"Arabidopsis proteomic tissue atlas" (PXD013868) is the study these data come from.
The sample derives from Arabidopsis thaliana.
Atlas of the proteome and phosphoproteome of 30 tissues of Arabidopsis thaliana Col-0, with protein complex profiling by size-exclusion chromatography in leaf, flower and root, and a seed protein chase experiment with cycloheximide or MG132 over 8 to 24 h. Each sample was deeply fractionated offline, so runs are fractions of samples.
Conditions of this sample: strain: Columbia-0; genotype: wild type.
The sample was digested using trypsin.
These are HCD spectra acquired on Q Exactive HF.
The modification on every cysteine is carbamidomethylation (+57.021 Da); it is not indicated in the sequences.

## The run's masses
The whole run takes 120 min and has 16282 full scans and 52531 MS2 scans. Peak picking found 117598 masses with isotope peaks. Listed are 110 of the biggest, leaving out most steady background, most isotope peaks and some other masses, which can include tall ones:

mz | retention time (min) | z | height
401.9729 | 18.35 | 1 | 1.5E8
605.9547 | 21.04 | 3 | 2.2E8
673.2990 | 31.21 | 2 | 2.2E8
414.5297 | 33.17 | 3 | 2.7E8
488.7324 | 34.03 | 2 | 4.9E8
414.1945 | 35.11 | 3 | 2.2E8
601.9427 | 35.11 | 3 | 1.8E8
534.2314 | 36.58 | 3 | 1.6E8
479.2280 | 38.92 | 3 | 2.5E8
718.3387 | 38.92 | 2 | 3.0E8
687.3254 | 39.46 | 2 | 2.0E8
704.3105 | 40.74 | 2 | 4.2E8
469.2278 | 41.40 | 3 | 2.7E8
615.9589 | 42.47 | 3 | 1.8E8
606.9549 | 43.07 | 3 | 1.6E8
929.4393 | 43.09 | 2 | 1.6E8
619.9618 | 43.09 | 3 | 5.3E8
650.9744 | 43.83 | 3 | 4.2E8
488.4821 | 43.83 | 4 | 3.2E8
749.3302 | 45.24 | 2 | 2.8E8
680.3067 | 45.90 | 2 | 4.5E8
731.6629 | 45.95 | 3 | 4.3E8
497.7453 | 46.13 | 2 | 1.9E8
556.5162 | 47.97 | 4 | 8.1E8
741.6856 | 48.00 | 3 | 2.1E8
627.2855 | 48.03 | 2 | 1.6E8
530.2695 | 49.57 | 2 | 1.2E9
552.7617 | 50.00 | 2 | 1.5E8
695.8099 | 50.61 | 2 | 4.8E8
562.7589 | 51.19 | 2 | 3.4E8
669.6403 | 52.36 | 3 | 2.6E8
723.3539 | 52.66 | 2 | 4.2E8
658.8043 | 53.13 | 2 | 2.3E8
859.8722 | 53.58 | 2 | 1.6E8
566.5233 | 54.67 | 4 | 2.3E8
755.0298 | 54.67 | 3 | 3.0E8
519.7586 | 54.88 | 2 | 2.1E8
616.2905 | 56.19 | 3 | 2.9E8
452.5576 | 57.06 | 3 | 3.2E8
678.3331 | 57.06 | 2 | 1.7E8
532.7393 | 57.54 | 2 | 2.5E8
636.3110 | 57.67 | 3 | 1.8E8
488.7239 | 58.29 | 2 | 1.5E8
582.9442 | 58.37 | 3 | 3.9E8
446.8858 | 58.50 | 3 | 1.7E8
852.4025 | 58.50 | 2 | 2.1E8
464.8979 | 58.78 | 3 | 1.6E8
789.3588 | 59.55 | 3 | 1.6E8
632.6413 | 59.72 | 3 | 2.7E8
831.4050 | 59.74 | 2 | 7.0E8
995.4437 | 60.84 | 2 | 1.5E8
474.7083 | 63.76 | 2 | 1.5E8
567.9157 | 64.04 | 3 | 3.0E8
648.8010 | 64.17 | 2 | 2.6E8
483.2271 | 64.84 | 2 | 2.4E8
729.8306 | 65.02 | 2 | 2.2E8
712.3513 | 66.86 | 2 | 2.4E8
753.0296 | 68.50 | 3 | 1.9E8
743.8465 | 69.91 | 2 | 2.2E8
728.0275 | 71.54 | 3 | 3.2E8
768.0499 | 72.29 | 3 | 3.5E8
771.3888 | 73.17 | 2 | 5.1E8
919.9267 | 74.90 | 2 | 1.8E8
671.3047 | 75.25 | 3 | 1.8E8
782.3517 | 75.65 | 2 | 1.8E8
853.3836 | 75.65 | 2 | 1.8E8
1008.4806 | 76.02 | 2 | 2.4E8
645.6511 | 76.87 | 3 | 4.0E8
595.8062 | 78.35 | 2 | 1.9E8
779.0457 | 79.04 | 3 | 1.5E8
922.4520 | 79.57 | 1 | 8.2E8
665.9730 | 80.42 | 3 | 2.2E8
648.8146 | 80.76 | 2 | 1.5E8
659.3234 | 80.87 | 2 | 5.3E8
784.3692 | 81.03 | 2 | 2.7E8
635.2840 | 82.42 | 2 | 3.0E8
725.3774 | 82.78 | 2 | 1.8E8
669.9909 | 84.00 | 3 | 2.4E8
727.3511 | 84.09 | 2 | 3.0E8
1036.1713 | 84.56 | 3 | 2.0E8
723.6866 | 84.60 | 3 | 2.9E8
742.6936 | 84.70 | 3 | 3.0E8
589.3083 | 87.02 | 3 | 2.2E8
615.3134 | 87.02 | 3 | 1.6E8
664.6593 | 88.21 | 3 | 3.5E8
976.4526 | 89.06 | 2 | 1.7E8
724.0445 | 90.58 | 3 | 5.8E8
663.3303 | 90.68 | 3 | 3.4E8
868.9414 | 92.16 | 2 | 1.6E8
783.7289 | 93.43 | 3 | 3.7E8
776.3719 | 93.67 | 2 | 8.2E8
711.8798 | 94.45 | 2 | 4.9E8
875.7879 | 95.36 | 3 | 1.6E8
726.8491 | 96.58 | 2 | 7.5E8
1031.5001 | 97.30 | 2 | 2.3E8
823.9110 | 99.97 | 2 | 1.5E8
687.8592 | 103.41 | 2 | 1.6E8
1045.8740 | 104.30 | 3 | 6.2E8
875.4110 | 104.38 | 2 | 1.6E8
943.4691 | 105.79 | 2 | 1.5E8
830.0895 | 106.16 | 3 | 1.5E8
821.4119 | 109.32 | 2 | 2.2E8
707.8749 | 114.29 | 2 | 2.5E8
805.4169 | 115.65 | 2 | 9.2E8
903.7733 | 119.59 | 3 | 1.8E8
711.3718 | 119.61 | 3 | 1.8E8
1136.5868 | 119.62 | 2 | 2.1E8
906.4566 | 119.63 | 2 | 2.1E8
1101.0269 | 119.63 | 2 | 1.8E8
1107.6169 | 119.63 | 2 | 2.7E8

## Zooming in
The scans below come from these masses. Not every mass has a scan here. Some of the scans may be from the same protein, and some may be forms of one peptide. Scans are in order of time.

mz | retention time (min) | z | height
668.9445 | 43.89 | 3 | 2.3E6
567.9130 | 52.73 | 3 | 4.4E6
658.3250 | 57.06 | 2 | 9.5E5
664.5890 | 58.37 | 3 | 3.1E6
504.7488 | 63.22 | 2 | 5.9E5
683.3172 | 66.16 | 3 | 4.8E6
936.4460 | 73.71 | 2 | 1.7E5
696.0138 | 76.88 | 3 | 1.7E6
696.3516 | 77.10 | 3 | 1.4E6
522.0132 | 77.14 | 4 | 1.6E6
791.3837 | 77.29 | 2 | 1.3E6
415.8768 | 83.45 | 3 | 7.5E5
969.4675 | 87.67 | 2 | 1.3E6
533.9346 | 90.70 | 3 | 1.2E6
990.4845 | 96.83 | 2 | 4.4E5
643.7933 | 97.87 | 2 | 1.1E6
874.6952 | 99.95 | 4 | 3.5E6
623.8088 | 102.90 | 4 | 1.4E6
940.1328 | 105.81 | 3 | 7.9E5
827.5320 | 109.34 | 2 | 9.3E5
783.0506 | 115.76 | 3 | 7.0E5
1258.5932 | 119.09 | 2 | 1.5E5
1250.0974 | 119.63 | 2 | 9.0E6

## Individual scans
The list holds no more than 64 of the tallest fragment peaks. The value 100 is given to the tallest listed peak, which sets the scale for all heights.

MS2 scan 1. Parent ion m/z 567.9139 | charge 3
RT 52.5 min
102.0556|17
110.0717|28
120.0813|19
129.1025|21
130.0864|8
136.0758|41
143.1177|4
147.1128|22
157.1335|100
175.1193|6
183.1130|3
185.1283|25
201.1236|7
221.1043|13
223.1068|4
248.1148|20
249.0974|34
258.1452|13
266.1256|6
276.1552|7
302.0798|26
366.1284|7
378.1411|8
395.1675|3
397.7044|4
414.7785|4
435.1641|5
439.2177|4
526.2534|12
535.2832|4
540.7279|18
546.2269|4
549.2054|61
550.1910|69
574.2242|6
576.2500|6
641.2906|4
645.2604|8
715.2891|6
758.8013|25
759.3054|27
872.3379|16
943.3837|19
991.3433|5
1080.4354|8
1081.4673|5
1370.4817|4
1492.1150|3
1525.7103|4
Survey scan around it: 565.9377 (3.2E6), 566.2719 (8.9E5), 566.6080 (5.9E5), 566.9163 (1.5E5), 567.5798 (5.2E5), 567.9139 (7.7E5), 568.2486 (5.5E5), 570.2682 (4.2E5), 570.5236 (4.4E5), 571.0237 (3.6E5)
Ions assigned: a2 = 157.13, Y immonium = 136.08, H immonium = 110.07, y13^2 iso1 = 759.31, y13^2 = 758.80, b2 = 185.13, y1 = 147.11, y1-H2O = 129.10, y8 = 943.38, y9^2 = 540.73, E immonium = 102.06, y7 = 872.34, y2-H2O = 258.15, y4 = 526.25, y1-NH3 = 130.09, y9 = 1080.44, y2 = 276.16, internal SDY = 366.13, internal LS = 201.12, y10^2 = 576.25, y12^2 = 715.29, y3 = 439.22, internal LS-H2O = 183.11
Top hit: ALSDYAHACADSYEK selected as M+1 - 99%
From: Uncharacterized protein (At5g25590, A0A178UHX9)

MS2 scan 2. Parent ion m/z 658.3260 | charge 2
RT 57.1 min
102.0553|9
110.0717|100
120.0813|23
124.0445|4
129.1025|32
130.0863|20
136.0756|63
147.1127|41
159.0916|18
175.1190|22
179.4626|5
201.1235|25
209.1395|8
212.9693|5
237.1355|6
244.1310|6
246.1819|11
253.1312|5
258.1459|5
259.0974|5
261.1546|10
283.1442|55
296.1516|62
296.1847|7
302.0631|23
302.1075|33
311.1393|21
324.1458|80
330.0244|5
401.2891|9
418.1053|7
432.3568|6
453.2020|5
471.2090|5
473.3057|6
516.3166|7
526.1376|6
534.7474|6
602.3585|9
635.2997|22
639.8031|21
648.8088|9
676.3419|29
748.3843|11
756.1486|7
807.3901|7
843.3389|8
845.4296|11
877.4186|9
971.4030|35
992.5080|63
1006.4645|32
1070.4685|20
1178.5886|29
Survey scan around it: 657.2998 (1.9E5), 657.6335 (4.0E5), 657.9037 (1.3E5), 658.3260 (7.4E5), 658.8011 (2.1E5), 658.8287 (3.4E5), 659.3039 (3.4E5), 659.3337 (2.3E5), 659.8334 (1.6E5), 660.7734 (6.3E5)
Ions assigned: H immonium = 110.07, b2 = 324.15, y8 = 992.51, a2 = 296.15, y1 = 147.11, b7 = 971.40, y1-H2O = 129.10, y9 = 1178.59, F immonium = 120.08, y1-NH3 = 130.09, b8 = 1070.47, W immonium = 159.09, y2 = 246.18, y7 = 845.43, y5 = 602.36, E immonium = 102.06, b6 = 843.34, y4 = 473.31, b3 = 471.21, b3-H2O = 453.20
Top hit: HWFQDEQVVK - 99%
From: Lipoxygenase 6, chloroplastic (LOX6, Q9CAG3)

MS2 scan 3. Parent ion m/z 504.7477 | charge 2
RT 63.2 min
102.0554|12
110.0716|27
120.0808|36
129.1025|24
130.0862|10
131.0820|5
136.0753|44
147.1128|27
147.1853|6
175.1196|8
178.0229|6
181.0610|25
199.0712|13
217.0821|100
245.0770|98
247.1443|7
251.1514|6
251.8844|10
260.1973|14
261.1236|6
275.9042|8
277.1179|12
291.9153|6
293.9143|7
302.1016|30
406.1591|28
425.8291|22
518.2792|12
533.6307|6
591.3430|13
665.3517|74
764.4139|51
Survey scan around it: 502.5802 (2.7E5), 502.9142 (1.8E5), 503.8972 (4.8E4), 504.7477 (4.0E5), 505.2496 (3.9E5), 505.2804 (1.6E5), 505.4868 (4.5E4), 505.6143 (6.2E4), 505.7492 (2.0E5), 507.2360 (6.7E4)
Ions assigned: a2 = 217.08, b2 = 245.08, y5 = 665.35, y6 = 764.41, F immonium = 120.08, internal FEE = 406.16, y1 = 147.11, y1-H2O = 129.10, y2 = 260.20, E immonium = 102.06, internal FE = 277.12, y4 = 518.28, y1-NH3 = 130.09, internal VF = 247.14
Top hit: DEVFEEIK - 99%
From: Lipoxygenase 6, chloroplastic (LOX6, Q9CAG3)

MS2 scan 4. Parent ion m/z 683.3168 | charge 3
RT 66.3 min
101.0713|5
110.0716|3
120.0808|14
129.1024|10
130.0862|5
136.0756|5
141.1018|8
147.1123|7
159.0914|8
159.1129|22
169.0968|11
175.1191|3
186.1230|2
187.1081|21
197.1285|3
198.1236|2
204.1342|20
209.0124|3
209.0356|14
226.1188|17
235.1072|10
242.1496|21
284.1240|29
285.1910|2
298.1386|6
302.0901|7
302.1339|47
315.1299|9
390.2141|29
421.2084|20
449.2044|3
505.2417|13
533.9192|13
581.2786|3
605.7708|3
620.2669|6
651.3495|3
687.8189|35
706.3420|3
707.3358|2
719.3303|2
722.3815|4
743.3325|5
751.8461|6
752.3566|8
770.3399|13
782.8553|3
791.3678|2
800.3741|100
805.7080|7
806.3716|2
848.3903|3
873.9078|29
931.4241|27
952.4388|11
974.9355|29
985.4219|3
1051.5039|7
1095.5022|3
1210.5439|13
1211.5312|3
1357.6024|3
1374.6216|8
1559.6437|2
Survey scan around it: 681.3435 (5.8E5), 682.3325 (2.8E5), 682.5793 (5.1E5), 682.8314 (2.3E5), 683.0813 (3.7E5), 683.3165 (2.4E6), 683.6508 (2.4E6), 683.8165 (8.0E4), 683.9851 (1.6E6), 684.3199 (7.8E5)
Ions assigned: y14^2 = 800.37, b3 = 302.13, y12^2 = 687.82, y15^2 = 873.91, b3-H2O = 284.12, y3 = 390.21, y17^2 = 974.94, y16^2 = 931.42, a2 = 159.11, b2 = 187.11, a4 = 421.21, y2 = 204.13, internal PQ = 226.12, F immonium = 120.08, y4 = 505.24, b2-H2O = 169.10, y1-H2O = 129.10, y12 = 1374.62, W immonium = 159.09, y1 = 147.11, y5 = 620.27, y13^2 = 751.85, y13-NH3^2 = 743.33, y1-NH3 = 130.09, Q immonium = 101.07, b4 = 449.20, y7 = 848.39, y12-NH3 = 1357.60, y2-H2O = 186.12, internal PQ-CO = 198.12, y6 = 719.33, y14-H2O^2 = 791.37
Top hit: VSDFPQPSRADEVDDWGK - 99%
From: Eukaryotic translation initiation factor 4B1 (EIF4B1, Q9LIN5)

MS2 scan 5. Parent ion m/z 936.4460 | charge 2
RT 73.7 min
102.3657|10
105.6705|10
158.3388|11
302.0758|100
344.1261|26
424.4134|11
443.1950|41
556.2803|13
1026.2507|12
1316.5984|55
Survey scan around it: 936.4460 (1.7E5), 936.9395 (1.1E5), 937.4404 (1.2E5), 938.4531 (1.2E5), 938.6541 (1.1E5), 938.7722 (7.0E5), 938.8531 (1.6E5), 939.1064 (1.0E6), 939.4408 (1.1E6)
Ions assigned: y12 = 1316.60, b4 = 443.20, b3 = 344.13, b5 = 556.28
Top hit: DPMVIPSTTDPEDEGLR - 60%
From: 2-oxoglutarate (2OG) and Fe(II)-dependent oxygenase superfamily protein (2-OXOGLUTARATE, Q9LJ65), if the peptide is right

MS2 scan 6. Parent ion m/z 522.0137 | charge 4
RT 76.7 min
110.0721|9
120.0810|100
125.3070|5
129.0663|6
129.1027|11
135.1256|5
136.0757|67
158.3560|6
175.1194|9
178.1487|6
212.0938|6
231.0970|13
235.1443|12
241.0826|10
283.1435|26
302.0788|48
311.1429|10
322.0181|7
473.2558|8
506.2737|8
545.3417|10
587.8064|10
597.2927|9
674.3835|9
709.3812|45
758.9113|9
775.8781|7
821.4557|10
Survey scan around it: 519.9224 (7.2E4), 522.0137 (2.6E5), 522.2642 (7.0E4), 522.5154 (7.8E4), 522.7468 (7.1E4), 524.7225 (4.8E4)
Ions assigned: F immonium = 120.08, Y immonium = 136.08, y11^2 = 709.38, a2 = 231.10, y4 = 545.34, y6 = 821.46, b2-H2O = 241.08, y12^2 = 758.91, y5 = 674.38, y1 = 175.12, y12^3 = 506.27, y11^3 = 473.26
Top hit: EEFYVPRDEVFEEIKR - 90%
From: Lipoxygenase 6, chloroplastic (LOX6, Q9CAG3)

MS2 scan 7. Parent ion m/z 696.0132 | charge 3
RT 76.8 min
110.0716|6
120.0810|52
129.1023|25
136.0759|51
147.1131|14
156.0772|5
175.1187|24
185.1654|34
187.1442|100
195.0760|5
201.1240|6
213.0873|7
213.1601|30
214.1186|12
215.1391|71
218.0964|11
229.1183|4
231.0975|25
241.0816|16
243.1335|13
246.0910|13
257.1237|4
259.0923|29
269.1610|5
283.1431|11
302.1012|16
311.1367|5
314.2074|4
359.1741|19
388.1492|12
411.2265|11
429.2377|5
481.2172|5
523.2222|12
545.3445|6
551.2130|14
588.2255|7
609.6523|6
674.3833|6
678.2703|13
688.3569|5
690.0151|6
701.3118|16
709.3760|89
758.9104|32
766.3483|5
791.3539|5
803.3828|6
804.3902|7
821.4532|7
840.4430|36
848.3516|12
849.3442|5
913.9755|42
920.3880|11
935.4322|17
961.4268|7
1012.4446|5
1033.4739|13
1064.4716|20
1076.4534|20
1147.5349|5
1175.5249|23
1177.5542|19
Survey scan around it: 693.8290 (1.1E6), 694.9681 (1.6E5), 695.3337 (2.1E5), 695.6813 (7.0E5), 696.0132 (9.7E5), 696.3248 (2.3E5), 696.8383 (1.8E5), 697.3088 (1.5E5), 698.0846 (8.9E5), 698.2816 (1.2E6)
Ions assigned: y11^2 = 709.38, internal EI-CO = 215.14, F immonium = 120.08, Y immonium = 136.08, y14^2 = 913.98, y13^2 = 840.44, y12^2 = 758.91, b2 = 259.09, a2 = 231.10, y1 = 175.12, b2-H2O = 241.08, b4-H2O = 551.21, internal EI = 243.13, b3-H2O = 388.15, y6^2 = 411.23, internal FY-CO = 283.14, y6 = 821.45, internal EV-CO = 201.12, y5 = 674.38, y14^3 = 609.65, y4 = 545.34, internal FY = 311.14, internal EV = 229.12
Top hit: EEFYVPRDEVFEEIKR selected as M+1 - 99%
From: Lipoxygenase 6, chloroplastic (LOX6, Q9CAG3)

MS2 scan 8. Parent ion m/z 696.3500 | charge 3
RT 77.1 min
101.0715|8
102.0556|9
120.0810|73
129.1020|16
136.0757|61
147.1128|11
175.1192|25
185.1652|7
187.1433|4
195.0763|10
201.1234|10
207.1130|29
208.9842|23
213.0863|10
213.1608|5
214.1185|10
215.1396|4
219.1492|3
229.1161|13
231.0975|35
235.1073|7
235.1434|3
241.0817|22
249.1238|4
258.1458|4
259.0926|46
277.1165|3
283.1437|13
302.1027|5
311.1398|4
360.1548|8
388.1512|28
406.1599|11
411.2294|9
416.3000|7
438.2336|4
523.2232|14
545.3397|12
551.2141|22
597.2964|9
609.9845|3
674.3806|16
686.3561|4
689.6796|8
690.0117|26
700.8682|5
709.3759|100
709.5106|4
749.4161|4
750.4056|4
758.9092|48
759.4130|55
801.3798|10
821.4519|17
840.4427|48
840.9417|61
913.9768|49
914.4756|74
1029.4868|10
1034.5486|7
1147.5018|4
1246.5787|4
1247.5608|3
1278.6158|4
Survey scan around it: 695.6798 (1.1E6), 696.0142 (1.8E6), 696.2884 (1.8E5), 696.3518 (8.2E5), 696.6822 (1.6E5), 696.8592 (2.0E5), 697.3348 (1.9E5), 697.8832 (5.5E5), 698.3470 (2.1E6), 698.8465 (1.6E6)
Ions assigned: y11^2 = 709.38, y14^2 iso1 = 914.48, F immonium = 120.08, y13^2 iso1 = 840.94, Y immonium = 136.08, y12^2 iso1 = 759.41, y14^2 = 913.98, y13^2 = 840.44, y12^2 = 758.91, b2 = 259.09, a2 = 231.10, b3-H2O = 388.15, parent-NH3^3 = 690.01, y1 = 175.12, b2-H2O = 241.08, b4-H2O = 551.21, y6 = 821.45, y5 = 674.38, internal EV = 229.12, internal FY-CO = 283.14, y4 = 545.34, b3 = 406.16, internal EV-CO = 201.12, a1 = 102.06, y6^2 = 411.23, internal PRDEV = 597.30, parent-H2O^3 = 689.68, y3 = 416.30, y11-NH3^2 = 700.87, b10-H2O = 1246.58, b9-H2O = 1147.50, internal FY = 311.14, internal EF-CO = 249.12, internal EF = 277.12, b10-NH3 = 1247.56
Top hit: EEFYVPRDEVFEEIKR selected as M+2 - 99%
From: Lipoxygenase 6, chloroplastic (LOX6, Q9CAG3)

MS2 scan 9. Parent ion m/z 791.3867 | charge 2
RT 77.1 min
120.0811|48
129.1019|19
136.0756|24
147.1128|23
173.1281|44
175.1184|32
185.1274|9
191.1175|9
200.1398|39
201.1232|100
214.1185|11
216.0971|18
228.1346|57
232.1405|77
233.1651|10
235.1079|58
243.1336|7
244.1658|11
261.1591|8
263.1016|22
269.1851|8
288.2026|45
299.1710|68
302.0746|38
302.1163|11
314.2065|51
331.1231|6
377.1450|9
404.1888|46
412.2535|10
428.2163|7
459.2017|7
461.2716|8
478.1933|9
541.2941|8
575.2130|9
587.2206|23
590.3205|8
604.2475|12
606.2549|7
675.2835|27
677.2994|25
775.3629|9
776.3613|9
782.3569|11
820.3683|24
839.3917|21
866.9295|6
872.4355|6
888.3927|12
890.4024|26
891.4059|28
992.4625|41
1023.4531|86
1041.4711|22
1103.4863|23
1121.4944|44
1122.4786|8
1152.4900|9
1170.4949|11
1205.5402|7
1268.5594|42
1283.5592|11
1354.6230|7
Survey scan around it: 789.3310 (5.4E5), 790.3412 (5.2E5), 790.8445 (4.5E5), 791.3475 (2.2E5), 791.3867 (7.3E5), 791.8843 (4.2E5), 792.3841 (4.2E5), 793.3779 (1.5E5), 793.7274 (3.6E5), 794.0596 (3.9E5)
Ions assigned: b2 = 201.12, b3 = 314.21, F immonium = 120.08, b10 = 1121.49, a2 = 173.13, y11 = 1268.56, b9 = 992.46, y8 = 891.41, y7 = 820.37, y1 = 147.11, b10-H2O = 1103.49, y1-H2O = 129.10, b5 = 590.32, b4 = 461.27, internal ESN = 331.12
Top hit: SLLFETADDESNIK - 99%
From: Protein NRT1/ PTR FAMILY 8.1 (NPF8.1, Q9M390)

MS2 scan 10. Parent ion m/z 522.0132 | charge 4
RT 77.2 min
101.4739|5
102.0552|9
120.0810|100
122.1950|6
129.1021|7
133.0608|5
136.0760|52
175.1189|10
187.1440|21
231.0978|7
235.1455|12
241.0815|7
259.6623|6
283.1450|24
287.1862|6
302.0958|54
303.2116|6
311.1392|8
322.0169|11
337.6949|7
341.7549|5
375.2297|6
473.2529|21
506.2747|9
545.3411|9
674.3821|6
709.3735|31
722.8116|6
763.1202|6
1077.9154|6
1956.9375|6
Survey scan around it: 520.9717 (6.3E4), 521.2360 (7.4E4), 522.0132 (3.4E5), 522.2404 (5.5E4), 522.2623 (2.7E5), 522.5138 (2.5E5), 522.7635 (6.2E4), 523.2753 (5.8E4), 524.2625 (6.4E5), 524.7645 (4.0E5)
Same precursor as scan 6. The peaks in common include that scan's y1, y4, y5, y11^2, y11^3 and y12^3.
Ions assigned: F immonium = 120.08, Y immonium = 136.08, y11^2 = 709.37, internal FY-CO = 283.15, y11^3 = 473.25, y1 = 175.12, y4 = 545.34, y12^3 = 506.27, a1 = 102.06, internal FY = 311.14, b2-H2O = 241.08, a2 = 231.10, y5^2 = 337.69, y5 = 674.38, y2 = 303.21
Top hit: EEFYVPRDEVFEEIKR - 90%
From: Lipoxygenase 6, chloroplastic (LOX6, Q9CAG3)

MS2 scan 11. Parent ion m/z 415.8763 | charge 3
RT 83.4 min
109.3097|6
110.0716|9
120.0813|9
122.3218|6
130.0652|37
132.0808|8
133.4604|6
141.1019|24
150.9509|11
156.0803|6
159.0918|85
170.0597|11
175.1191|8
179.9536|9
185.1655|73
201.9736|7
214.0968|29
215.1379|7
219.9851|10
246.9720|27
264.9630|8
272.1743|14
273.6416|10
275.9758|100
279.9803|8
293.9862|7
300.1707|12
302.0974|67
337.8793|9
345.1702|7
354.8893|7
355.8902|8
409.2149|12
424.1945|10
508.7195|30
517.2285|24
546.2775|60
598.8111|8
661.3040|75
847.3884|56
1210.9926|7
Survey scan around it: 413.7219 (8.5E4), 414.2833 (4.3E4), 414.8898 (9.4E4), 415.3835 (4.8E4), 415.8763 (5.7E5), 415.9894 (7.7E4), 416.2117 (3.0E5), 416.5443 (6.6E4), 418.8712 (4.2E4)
Ions assigned: W immonium = 159.09, y5 = 661.30, a2 = 185.17, y4 = 546.28, y6 = 847.39, y7-NH3^2 = 508.72, y7^2 = 517.23, internal LW-CO = 272.17, internal LW = 300.17, y3 = 409.21, y4^2 = 273.64, y6^2 = 424.19, F immonium = 120.08, H immonium = 110.07, y1 = 175.12
Top hit: VLWWDHSFR - 99%
From: hypothetical protein (AT9943_LOCUS12726, A0A7G2ERH4)

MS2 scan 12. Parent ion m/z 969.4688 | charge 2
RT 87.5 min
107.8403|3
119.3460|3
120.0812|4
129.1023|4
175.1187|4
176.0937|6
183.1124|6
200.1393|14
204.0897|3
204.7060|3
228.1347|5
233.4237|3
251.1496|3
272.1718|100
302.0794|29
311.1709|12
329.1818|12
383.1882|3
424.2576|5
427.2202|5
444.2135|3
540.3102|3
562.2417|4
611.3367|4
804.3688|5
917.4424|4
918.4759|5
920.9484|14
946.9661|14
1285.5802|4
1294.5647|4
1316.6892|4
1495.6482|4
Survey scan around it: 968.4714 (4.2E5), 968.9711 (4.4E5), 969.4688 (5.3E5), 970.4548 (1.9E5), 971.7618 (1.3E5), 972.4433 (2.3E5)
Ions assigned: y2 = 272.17, b4-H2O = 311.17, b4 = 329.18, y1 = 175.12, F immonium = 120.08, b9 = 917.44, b5 = 444.21
Top hit: AGSIDETRSFESTERPR - 90%
From: Eukaryotic translation initiation factor 4B1 (EIF4B1, Q9LIN5)

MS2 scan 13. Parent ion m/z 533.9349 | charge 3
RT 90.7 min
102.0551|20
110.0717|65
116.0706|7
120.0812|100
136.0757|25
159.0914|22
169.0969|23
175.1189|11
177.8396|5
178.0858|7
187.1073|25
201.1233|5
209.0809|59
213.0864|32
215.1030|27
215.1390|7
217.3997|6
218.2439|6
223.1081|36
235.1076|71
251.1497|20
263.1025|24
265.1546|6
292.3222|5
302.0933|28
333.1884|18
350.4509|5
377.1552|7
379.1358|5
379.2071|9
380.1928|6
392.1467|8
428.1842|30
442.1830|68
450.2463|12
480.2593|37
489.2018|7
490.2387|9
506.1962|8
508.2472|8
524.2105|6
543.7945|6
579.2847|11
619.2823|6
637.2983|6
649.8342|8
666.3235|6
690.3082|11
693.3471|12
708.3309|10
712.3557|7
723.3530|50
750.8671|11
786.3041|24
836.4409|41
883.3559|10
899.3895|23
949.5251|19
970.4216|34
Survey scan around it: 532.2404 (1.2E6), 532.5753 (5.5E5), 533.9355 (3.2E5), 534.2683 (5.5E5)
Ions assigned: F immonium = 120.08, H immonium = 110.07, y6 = 723.35, y7 = 836.44, y4 = 480.26, b2 = 215.10, a2 = 187.11, W immonium = 159.09, y8 = 949.53, y3 = 333.19, y12^2 = 693.35, y13^2 = 750.87, y1 = 175.12, y11^2 = 649.83, y9^2 = 543.79
Top hit: VDSPDHLIGWFSAR - 99%
From: Uncharacterized protein F17O14.25 (F17O14.25, Q9C9Y2)

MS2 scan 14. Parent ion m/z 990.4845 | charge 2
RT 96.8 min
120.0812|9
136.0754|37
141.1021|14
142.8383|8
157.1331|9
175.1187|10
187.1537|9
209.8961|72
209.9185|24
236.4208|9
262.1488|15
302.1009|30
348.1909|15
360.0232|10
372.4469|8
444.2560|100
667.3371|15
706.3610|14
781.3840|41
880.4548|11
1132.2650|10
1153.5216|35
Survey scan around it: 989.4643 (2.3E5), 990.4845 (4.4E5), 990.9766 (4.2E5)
Ions assigned: y6 = 781.38, Y immonium = 136.08, y2 = 262.15, b3 = 348.19, y5 = 667.34, y7 = 880.45, y1 = 175.12, a2 = 157.13
Top hit: LAYYGM[Oxidation]GTNLVNYLESR - 90%
From: Protein NRT1/ PTR FAMILY 8.1 (NPF8.1, Q9M390)

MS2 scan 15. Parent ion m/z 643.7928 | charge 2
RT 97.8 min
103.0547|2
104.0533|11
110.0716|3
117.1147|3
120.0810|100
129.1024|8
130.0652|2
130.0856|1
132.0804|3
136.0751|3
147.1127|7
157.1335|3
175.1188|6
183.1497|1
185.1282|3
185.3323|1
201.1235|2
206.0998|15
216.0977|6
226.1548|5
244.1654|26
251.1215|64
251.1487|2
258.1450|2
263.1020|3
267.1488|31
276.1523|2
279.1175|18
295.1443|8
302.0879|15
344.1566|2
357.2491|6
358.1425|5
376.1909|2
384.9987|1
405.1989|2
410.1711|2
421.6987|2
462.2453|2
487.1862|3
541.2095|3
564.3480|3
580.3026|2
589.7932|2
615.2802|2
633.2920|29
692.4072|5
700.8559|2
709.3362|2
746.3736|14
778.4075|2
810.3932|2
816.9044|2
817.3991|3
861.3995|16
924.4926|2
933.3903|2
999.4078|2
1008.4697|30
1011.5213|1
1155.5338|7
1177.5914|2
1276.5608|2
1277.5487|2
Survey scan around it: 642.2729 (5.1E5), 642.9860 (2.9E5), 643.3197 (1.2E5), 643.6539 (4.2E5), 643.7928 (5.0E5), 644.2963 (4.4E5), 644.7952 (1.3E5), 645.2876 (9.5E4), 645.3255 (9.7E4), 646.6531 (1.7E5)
Ions assigned: F immonium = 120.08, a2 = 251.12, internal FF-CO = 267.15, y8 = 1008.47, y5 = 633.29, b2 = 279.12, y7 = 861.40, y6 = 746.37, M immonium = 104.05, internal FF = 295.14, y1-H2O = 129.10, y9 = 1155.53, y1 = 147.11, internal PME = 358.14, internal FD = 263.10, internal PMEE = 487.19, b4 = 541.21, internal FFD = 410.17, y5-H2O = 615.28, y3 = 405.20, y2 = 276.15, y2-H2O = 258.15, y1-NH3 = 130.09
Top hit: MFFDLPMEEK - 99%
From: 2-oxoglutarate (2OG) and Fe(II)-dependent oxygenase superfamily protein (2-OXOGLUTARATE, Q9LJ65)

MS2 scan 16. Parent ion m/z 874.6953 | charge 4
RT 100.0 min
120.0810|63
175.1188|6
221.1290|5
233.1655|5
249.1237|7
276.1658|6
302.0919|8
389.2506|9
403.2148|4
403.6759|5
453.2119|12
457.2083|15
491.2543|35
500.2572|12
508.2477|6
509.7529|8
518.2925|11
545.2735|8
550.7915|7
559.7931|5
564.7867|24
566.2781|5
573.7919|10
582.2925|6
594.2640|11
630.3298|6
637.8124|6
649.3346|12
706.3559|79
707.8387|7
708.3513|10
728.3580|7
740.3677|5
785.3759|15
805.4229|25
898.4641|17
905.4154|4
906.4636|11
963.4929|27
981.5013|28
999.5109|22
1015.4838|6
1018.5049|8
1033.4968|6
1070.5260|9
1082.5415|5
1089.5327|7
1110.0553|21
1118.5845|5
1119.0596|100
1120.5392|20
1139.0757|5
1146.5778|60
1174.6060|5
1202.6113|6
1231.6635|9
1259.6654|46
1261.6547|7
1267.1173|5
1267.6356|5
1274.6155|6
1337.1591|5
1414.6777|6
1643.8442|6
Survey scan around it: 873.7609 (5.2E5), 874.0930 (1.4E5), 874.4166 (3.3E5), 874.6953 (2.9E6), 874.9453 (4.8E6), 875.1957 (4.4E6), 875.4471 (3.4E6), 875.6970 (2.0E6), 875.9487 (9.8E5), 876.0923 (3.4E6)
Ions assigned: y21^2 = 1119.06, y6 = 706.36, F immonium = 120.08, b10 = 1146.58, b11 = 1259.67, b9-H2O^2 = 491.25, b9-H2O = 981.50, y9 = 963.49, y7 = 805.42, b10-H2O^2 = 564.79, b9 = 999.51, y21-H2O^2 = 1110.06, b8 = 898.46, b7 = 785.38, internal PPFD = 457.21, b9^2 = 500.26, y5 = 649.33, internal PPFDH = 594.26, y8 = 906.46, y4 = 518.29, b10^2 = 573.79, y20^2 = 1070.53, a11 = 1231.66, y3 = 389.25, internal TF = 249.12, b6 = 728.36, y2 = 276.17, y1 = 175.12, b11^2 = 630.33, y16 = 1643.84, b5-NH3 = 582.29, b19^2 = 1082.54, b21^2 = 1174.61, a10 = 1118.58, internal TF-CO = 221.13, b20^2 = 1139.08, y11-NH3^2 = 566.28, b25-H2O^2 = 1337.16, y7^2 = 403.21
Top hit: IRAEEEGLTFIPPFDHPDVIAGQGTVGMEITR - 99%
From: Threonine dehydratase biosynthetic, chloroplastic (OMR1, Q9ZSS6)

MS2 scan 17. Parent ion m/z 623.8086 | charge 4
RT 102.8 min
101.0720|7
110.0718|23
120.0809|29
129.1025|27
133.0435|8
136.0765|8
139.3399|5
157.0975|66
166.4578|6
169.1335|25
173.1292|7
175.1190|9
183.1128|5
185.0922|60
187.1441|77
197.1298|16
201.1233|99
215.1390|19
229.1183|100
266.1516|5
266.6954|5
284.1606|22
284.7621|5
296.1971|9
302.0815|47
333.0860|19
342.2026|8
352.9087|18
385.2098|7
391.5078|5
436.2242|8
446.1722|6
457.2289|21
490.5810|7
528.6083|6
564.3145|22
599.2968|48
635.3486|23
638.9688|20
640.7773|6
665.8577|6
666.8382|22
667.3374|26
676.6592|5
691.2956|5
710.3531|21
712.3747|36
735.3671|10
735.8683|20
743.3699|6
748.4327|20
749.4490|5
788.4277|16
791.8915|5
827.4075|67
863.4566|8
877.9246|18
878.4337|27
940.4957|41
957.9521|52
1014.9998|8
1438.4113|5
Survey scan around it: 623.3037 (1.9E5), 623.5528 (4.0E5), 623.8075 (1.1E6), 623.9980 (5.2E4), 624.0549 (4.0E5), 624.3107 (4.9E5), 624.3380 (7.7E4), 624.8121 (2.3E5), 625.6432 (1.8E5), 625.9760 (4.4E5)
Ions assigned: none
Top hit: not identified

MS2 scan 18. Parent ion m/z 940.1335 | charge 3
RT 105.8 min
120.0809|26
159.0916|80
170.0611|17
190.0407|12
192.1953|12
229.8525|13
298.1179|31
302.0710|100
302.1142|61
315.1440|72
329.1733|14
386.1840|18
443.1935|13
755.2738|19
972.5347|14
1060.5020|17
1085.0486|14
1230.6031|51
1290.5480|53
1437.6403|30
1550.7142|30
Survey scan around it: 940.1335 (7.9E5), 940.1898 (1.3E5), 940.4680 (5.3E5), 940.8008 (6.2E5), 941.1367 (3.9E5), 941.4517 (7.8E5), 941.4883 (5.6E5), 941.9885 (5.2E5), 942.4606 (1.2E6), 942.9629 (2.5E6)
Ions assigned: W immonium = 159.09, b2 = 315.14, y12 = 1290.55, b2-NH3 = 298.12, y14 = 1550.71, y13 = 1437.64, F immonium = 120.08, b3 = 386.18
Top hit: WQAVENLGATVVLFGDSYDQAQAHAK - 60%
From: Threonine dehydratase biosynthetic, chloroplastic (OMR1, Q9ZSS6), if the peptide is right

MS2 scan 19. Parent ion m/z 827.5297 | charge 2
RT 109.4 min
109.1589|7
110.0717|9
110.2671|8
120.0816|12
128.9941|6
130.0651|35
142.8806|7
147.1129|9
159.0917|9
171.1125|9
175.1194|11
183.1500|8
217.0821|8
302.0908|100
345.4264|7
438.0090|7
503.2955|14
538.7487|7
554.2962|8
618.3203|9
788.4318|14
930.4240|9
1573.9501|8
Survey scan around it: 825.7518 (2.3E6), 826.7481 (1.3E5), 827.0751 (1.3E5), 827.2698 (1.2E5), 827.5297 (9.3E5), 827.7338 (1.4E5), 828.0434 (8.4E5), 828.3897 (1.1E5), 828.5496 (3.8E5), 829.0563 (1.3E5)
Ions assigned: none
Top hit: unassigned

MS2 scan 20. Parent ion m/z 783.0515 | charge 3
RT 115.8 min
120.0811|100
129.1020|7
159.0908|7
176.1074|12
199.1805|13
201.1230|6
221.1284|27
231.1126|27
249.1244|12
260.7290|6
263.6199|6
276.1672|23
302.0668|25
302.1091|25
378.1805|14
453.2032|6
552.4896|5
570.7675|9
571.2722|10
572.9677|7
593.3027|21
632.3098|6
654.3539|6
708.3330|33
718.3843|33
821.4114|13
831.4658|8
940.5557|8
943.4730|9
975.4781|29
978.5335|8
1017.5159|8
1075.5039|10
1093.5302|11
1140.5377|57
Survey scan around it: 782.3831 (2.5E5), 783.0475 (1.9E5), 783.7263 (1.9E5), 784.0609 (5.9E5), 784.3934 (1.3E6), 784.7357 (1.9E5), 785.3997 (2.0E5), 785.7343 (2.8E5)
Ions assigned: F immonium = 120.08, y6 = 708.33, y17^2 = 975.48, a2 = 221.13, b2-H2O = 231.11, y5 = 593.30, b3-H2O = 378.18, y7 = 821.41, b2 = 249.12, y17-CH4SO^2 = 943.47, b11^2 = 632.31
Top hit: FTFPERPGALM[Oxidation]NFLDSFSPR selected as M+2 - 85%
From: Threonine dehydratase biosynthetic, chloroplastic (OMR1, Q9ZSS6)

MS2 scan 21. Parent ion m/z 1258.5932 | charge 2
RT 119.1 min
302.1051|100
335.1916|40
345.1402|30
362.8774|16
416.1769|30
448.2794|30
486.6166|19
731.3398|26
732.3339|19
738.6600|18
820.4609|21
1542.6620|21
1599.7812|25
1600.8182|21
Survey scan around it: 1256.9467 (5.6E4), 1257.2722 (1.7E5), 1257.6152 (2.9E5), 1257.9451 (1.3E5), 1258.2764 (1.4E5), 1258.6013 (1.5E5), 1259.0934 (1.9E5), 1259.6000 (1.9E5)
Ions assigned: y3 = 335.19, b3 = 345.14, b4 = 416.18, y4 = 448.28, y14 = 1599.78
Top hit: TNEAEN[Deamidated]GSIAEAM[Oxidation]EYLTNILSTK - 45%; else TNEAENGSIAEAM[Oxidation]EYLTNILSTK selected as M+1 - 15%
From: Threonine dehydratase biosynthetic, chloroplastic (OMR1, Q9ZSS6), if the peptide is right

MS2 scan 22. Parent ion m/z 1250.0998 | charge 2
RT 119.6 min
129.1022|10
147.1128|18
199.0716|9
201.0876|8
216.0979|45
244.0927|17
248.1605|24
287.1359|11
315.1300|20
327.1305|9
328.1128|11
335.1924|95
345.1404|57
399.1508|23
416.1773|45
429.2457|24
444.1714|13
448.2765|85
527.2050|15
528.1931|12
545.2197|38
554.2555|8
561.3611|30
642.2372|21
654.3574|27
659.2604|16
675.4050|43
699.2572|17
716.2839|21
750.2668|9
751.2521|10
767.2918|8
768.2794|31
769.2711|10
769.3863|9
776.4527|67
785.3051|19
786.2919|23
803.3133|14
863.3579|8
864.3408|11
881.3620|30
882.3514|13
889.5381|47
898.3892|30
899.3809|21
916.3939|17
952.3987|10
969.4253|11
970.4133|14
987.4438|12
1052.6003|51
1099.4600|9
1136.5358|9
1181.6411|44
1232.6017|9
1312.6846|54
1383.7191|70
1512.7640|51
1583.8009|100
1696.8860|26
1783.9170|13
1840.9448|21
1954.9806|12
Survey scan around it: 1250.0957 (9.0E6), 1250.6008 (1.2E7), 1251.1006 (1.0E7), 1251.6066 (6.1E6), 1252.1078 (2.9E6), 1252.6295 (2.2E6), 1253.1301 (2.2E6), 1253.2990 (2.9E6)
Ions assigned: y14 = 1583.80, y3 = 335.19, y4 = 448.28, y12 = 1383.72, y7 = 776.45, b3 = 345.14, y11 = 1312.68, y13 = 1512.76, y9 = 1052.60, y8 = 889.54, b2 = 216.10, b4 = 416.18, y10 = 1181.64, y6 = 675.41, b5 = 545.22, y5 = 561.36, b9-H2O = 898.39, y15 = 1696.89, y2 = 248.16, b8-NH3 = 786.29, b4-NH3 = 399.15, b9-NH3 = 899.38, b6-NH3 = 642.24, y17 = 1840.94, b7 = 716.28, internal NEA = 315.13, b8-H2O = 785.31, y1 = 147.11, b7-NH3 = 699.26, internal NE = 244.09, b9 = 916.39, b6 = 659.26, b5-H2O = 527.21, b8 = 803.31, b10-NH3 = 970.41, y16 = 1783.92, internal NEAE = 444.17, y18 = 1954.98, b10 = 987.44, b5-NH3 = 528.19, b3-NH3 = 328.11, b10-H2O = 969.43, y1-H2O = 129.10, b2-NH3 = 199.07, b3-H2O = 327.13, b11-NH3 = 1099.46, internal EA = 201.09
Top hit: TNEAENGSIAEAMEYLTNILSTK - 99%
From: Threonine dehydratase biosynthetic, chloroplastic (OMR1, Q9ZSS6)

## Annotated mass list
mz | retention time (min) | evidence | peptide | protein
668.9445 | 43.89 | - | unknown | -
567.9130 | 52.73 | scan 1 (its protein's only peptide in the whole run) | ALSDYAHACADSYEK selected as M+1 | Uncharacterized protein (A0A178UHX9) (rests on one peptide)
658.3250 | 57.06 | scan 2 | HWFQDEQVVK | LOX6
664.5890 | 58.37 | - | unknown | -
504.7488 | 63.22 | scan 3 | DEVFEEIK | LOX6
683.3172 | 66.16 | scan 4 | VSDFPQPSRADEVDDWGK | EIF4B1
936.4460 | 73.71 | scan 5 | DPMVIPSTTDPEDEGLR (uncertain) | 2-OXOGLUTARATE, if the peptide is right
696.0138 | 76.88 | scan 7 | EEFYVPRDEVFEEIKR selected as M+1 | LOX6
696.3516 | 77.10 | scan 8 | EEFYVPRDEVFEEIKR selected as M+2 | LOX6
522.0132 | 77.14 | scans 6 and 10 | EEFYVPRDEVFEEIKR | LOX6
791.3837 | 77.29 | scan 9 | SLLFETADDESNIK | NPF8.1
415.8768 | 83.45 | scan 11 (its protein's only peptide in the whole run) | VLWWDHSFR | hypothetical protein (A0A7G2ERH4) (rests on one peptide)
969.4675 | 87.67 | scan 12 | AGSIDETRSFESTERPR | EIF4B1
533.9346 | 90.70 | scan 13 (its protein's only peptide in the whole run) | VDSPDHLIGWFSAR | F17O14.25 (rests on one peptide)
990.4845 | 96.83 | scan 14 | LAYYGM[Oxidation]GTNLVNYLESR | NPF8.1
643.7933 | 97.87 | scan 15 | MFFDLPMEEK | 2-OXOGLUTARATE
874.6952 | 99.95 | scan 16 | IRAEEEGLTFIPPFDHPDVIAGQGTVGMEITR | OMR1
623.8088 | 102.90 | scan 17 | unknown | -
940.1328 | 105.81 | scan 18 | WQAVENLGATVVLFGDSYDQAQAHAK (uncertain) | OMR1, if the peptide is right
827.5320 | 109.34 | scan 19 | unknown | -
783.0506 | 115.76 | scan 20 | FTFPERPGALM[Oxidation]NFLDSFSPR selected as M+2 | OMR1
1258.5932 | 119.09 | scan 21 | TNEAEN[Deamidated]GSIAEAM[Oxidation]EYLTNILSTK (only a guess) | OMR1, if the peptide is right
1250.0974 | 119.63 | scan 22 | TNEAENGSIAEAMEYLTNILSTK | OMR1

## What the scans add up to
- Scans 2, 3, 6, 7, 8 and 10: 3 peptides of Lipoxygenase 6, chloroplastic (LOX6, Q9CAG3). These scans cover residues 308-323 and 850-859 of its 917 residues.
- Scans 4 and 12: 2 peptides of Eukaryotic translation initiation factor 4B1 (EIF4B1, Q9LIN5). These scans cover residues 159-176 and 478-494 of its 532 residues.
- Scans 9 and 14: 2 peptides of Protein NRT1/ PTR FAMILY 8.1 (NPF8.1, Q9M390). These scans cover residues 43-59 and 268-281 of its 570 residues.
- Scans 16, 20 and 22: 3 peptides of Threonine dehydratase biosynthetic, chloroplastic (OMR1, Q9ZSS6). These scans cover residues 81-103, 223-254 and 516-535 of its 592 residues. Scans 18 and 21 may belong here too.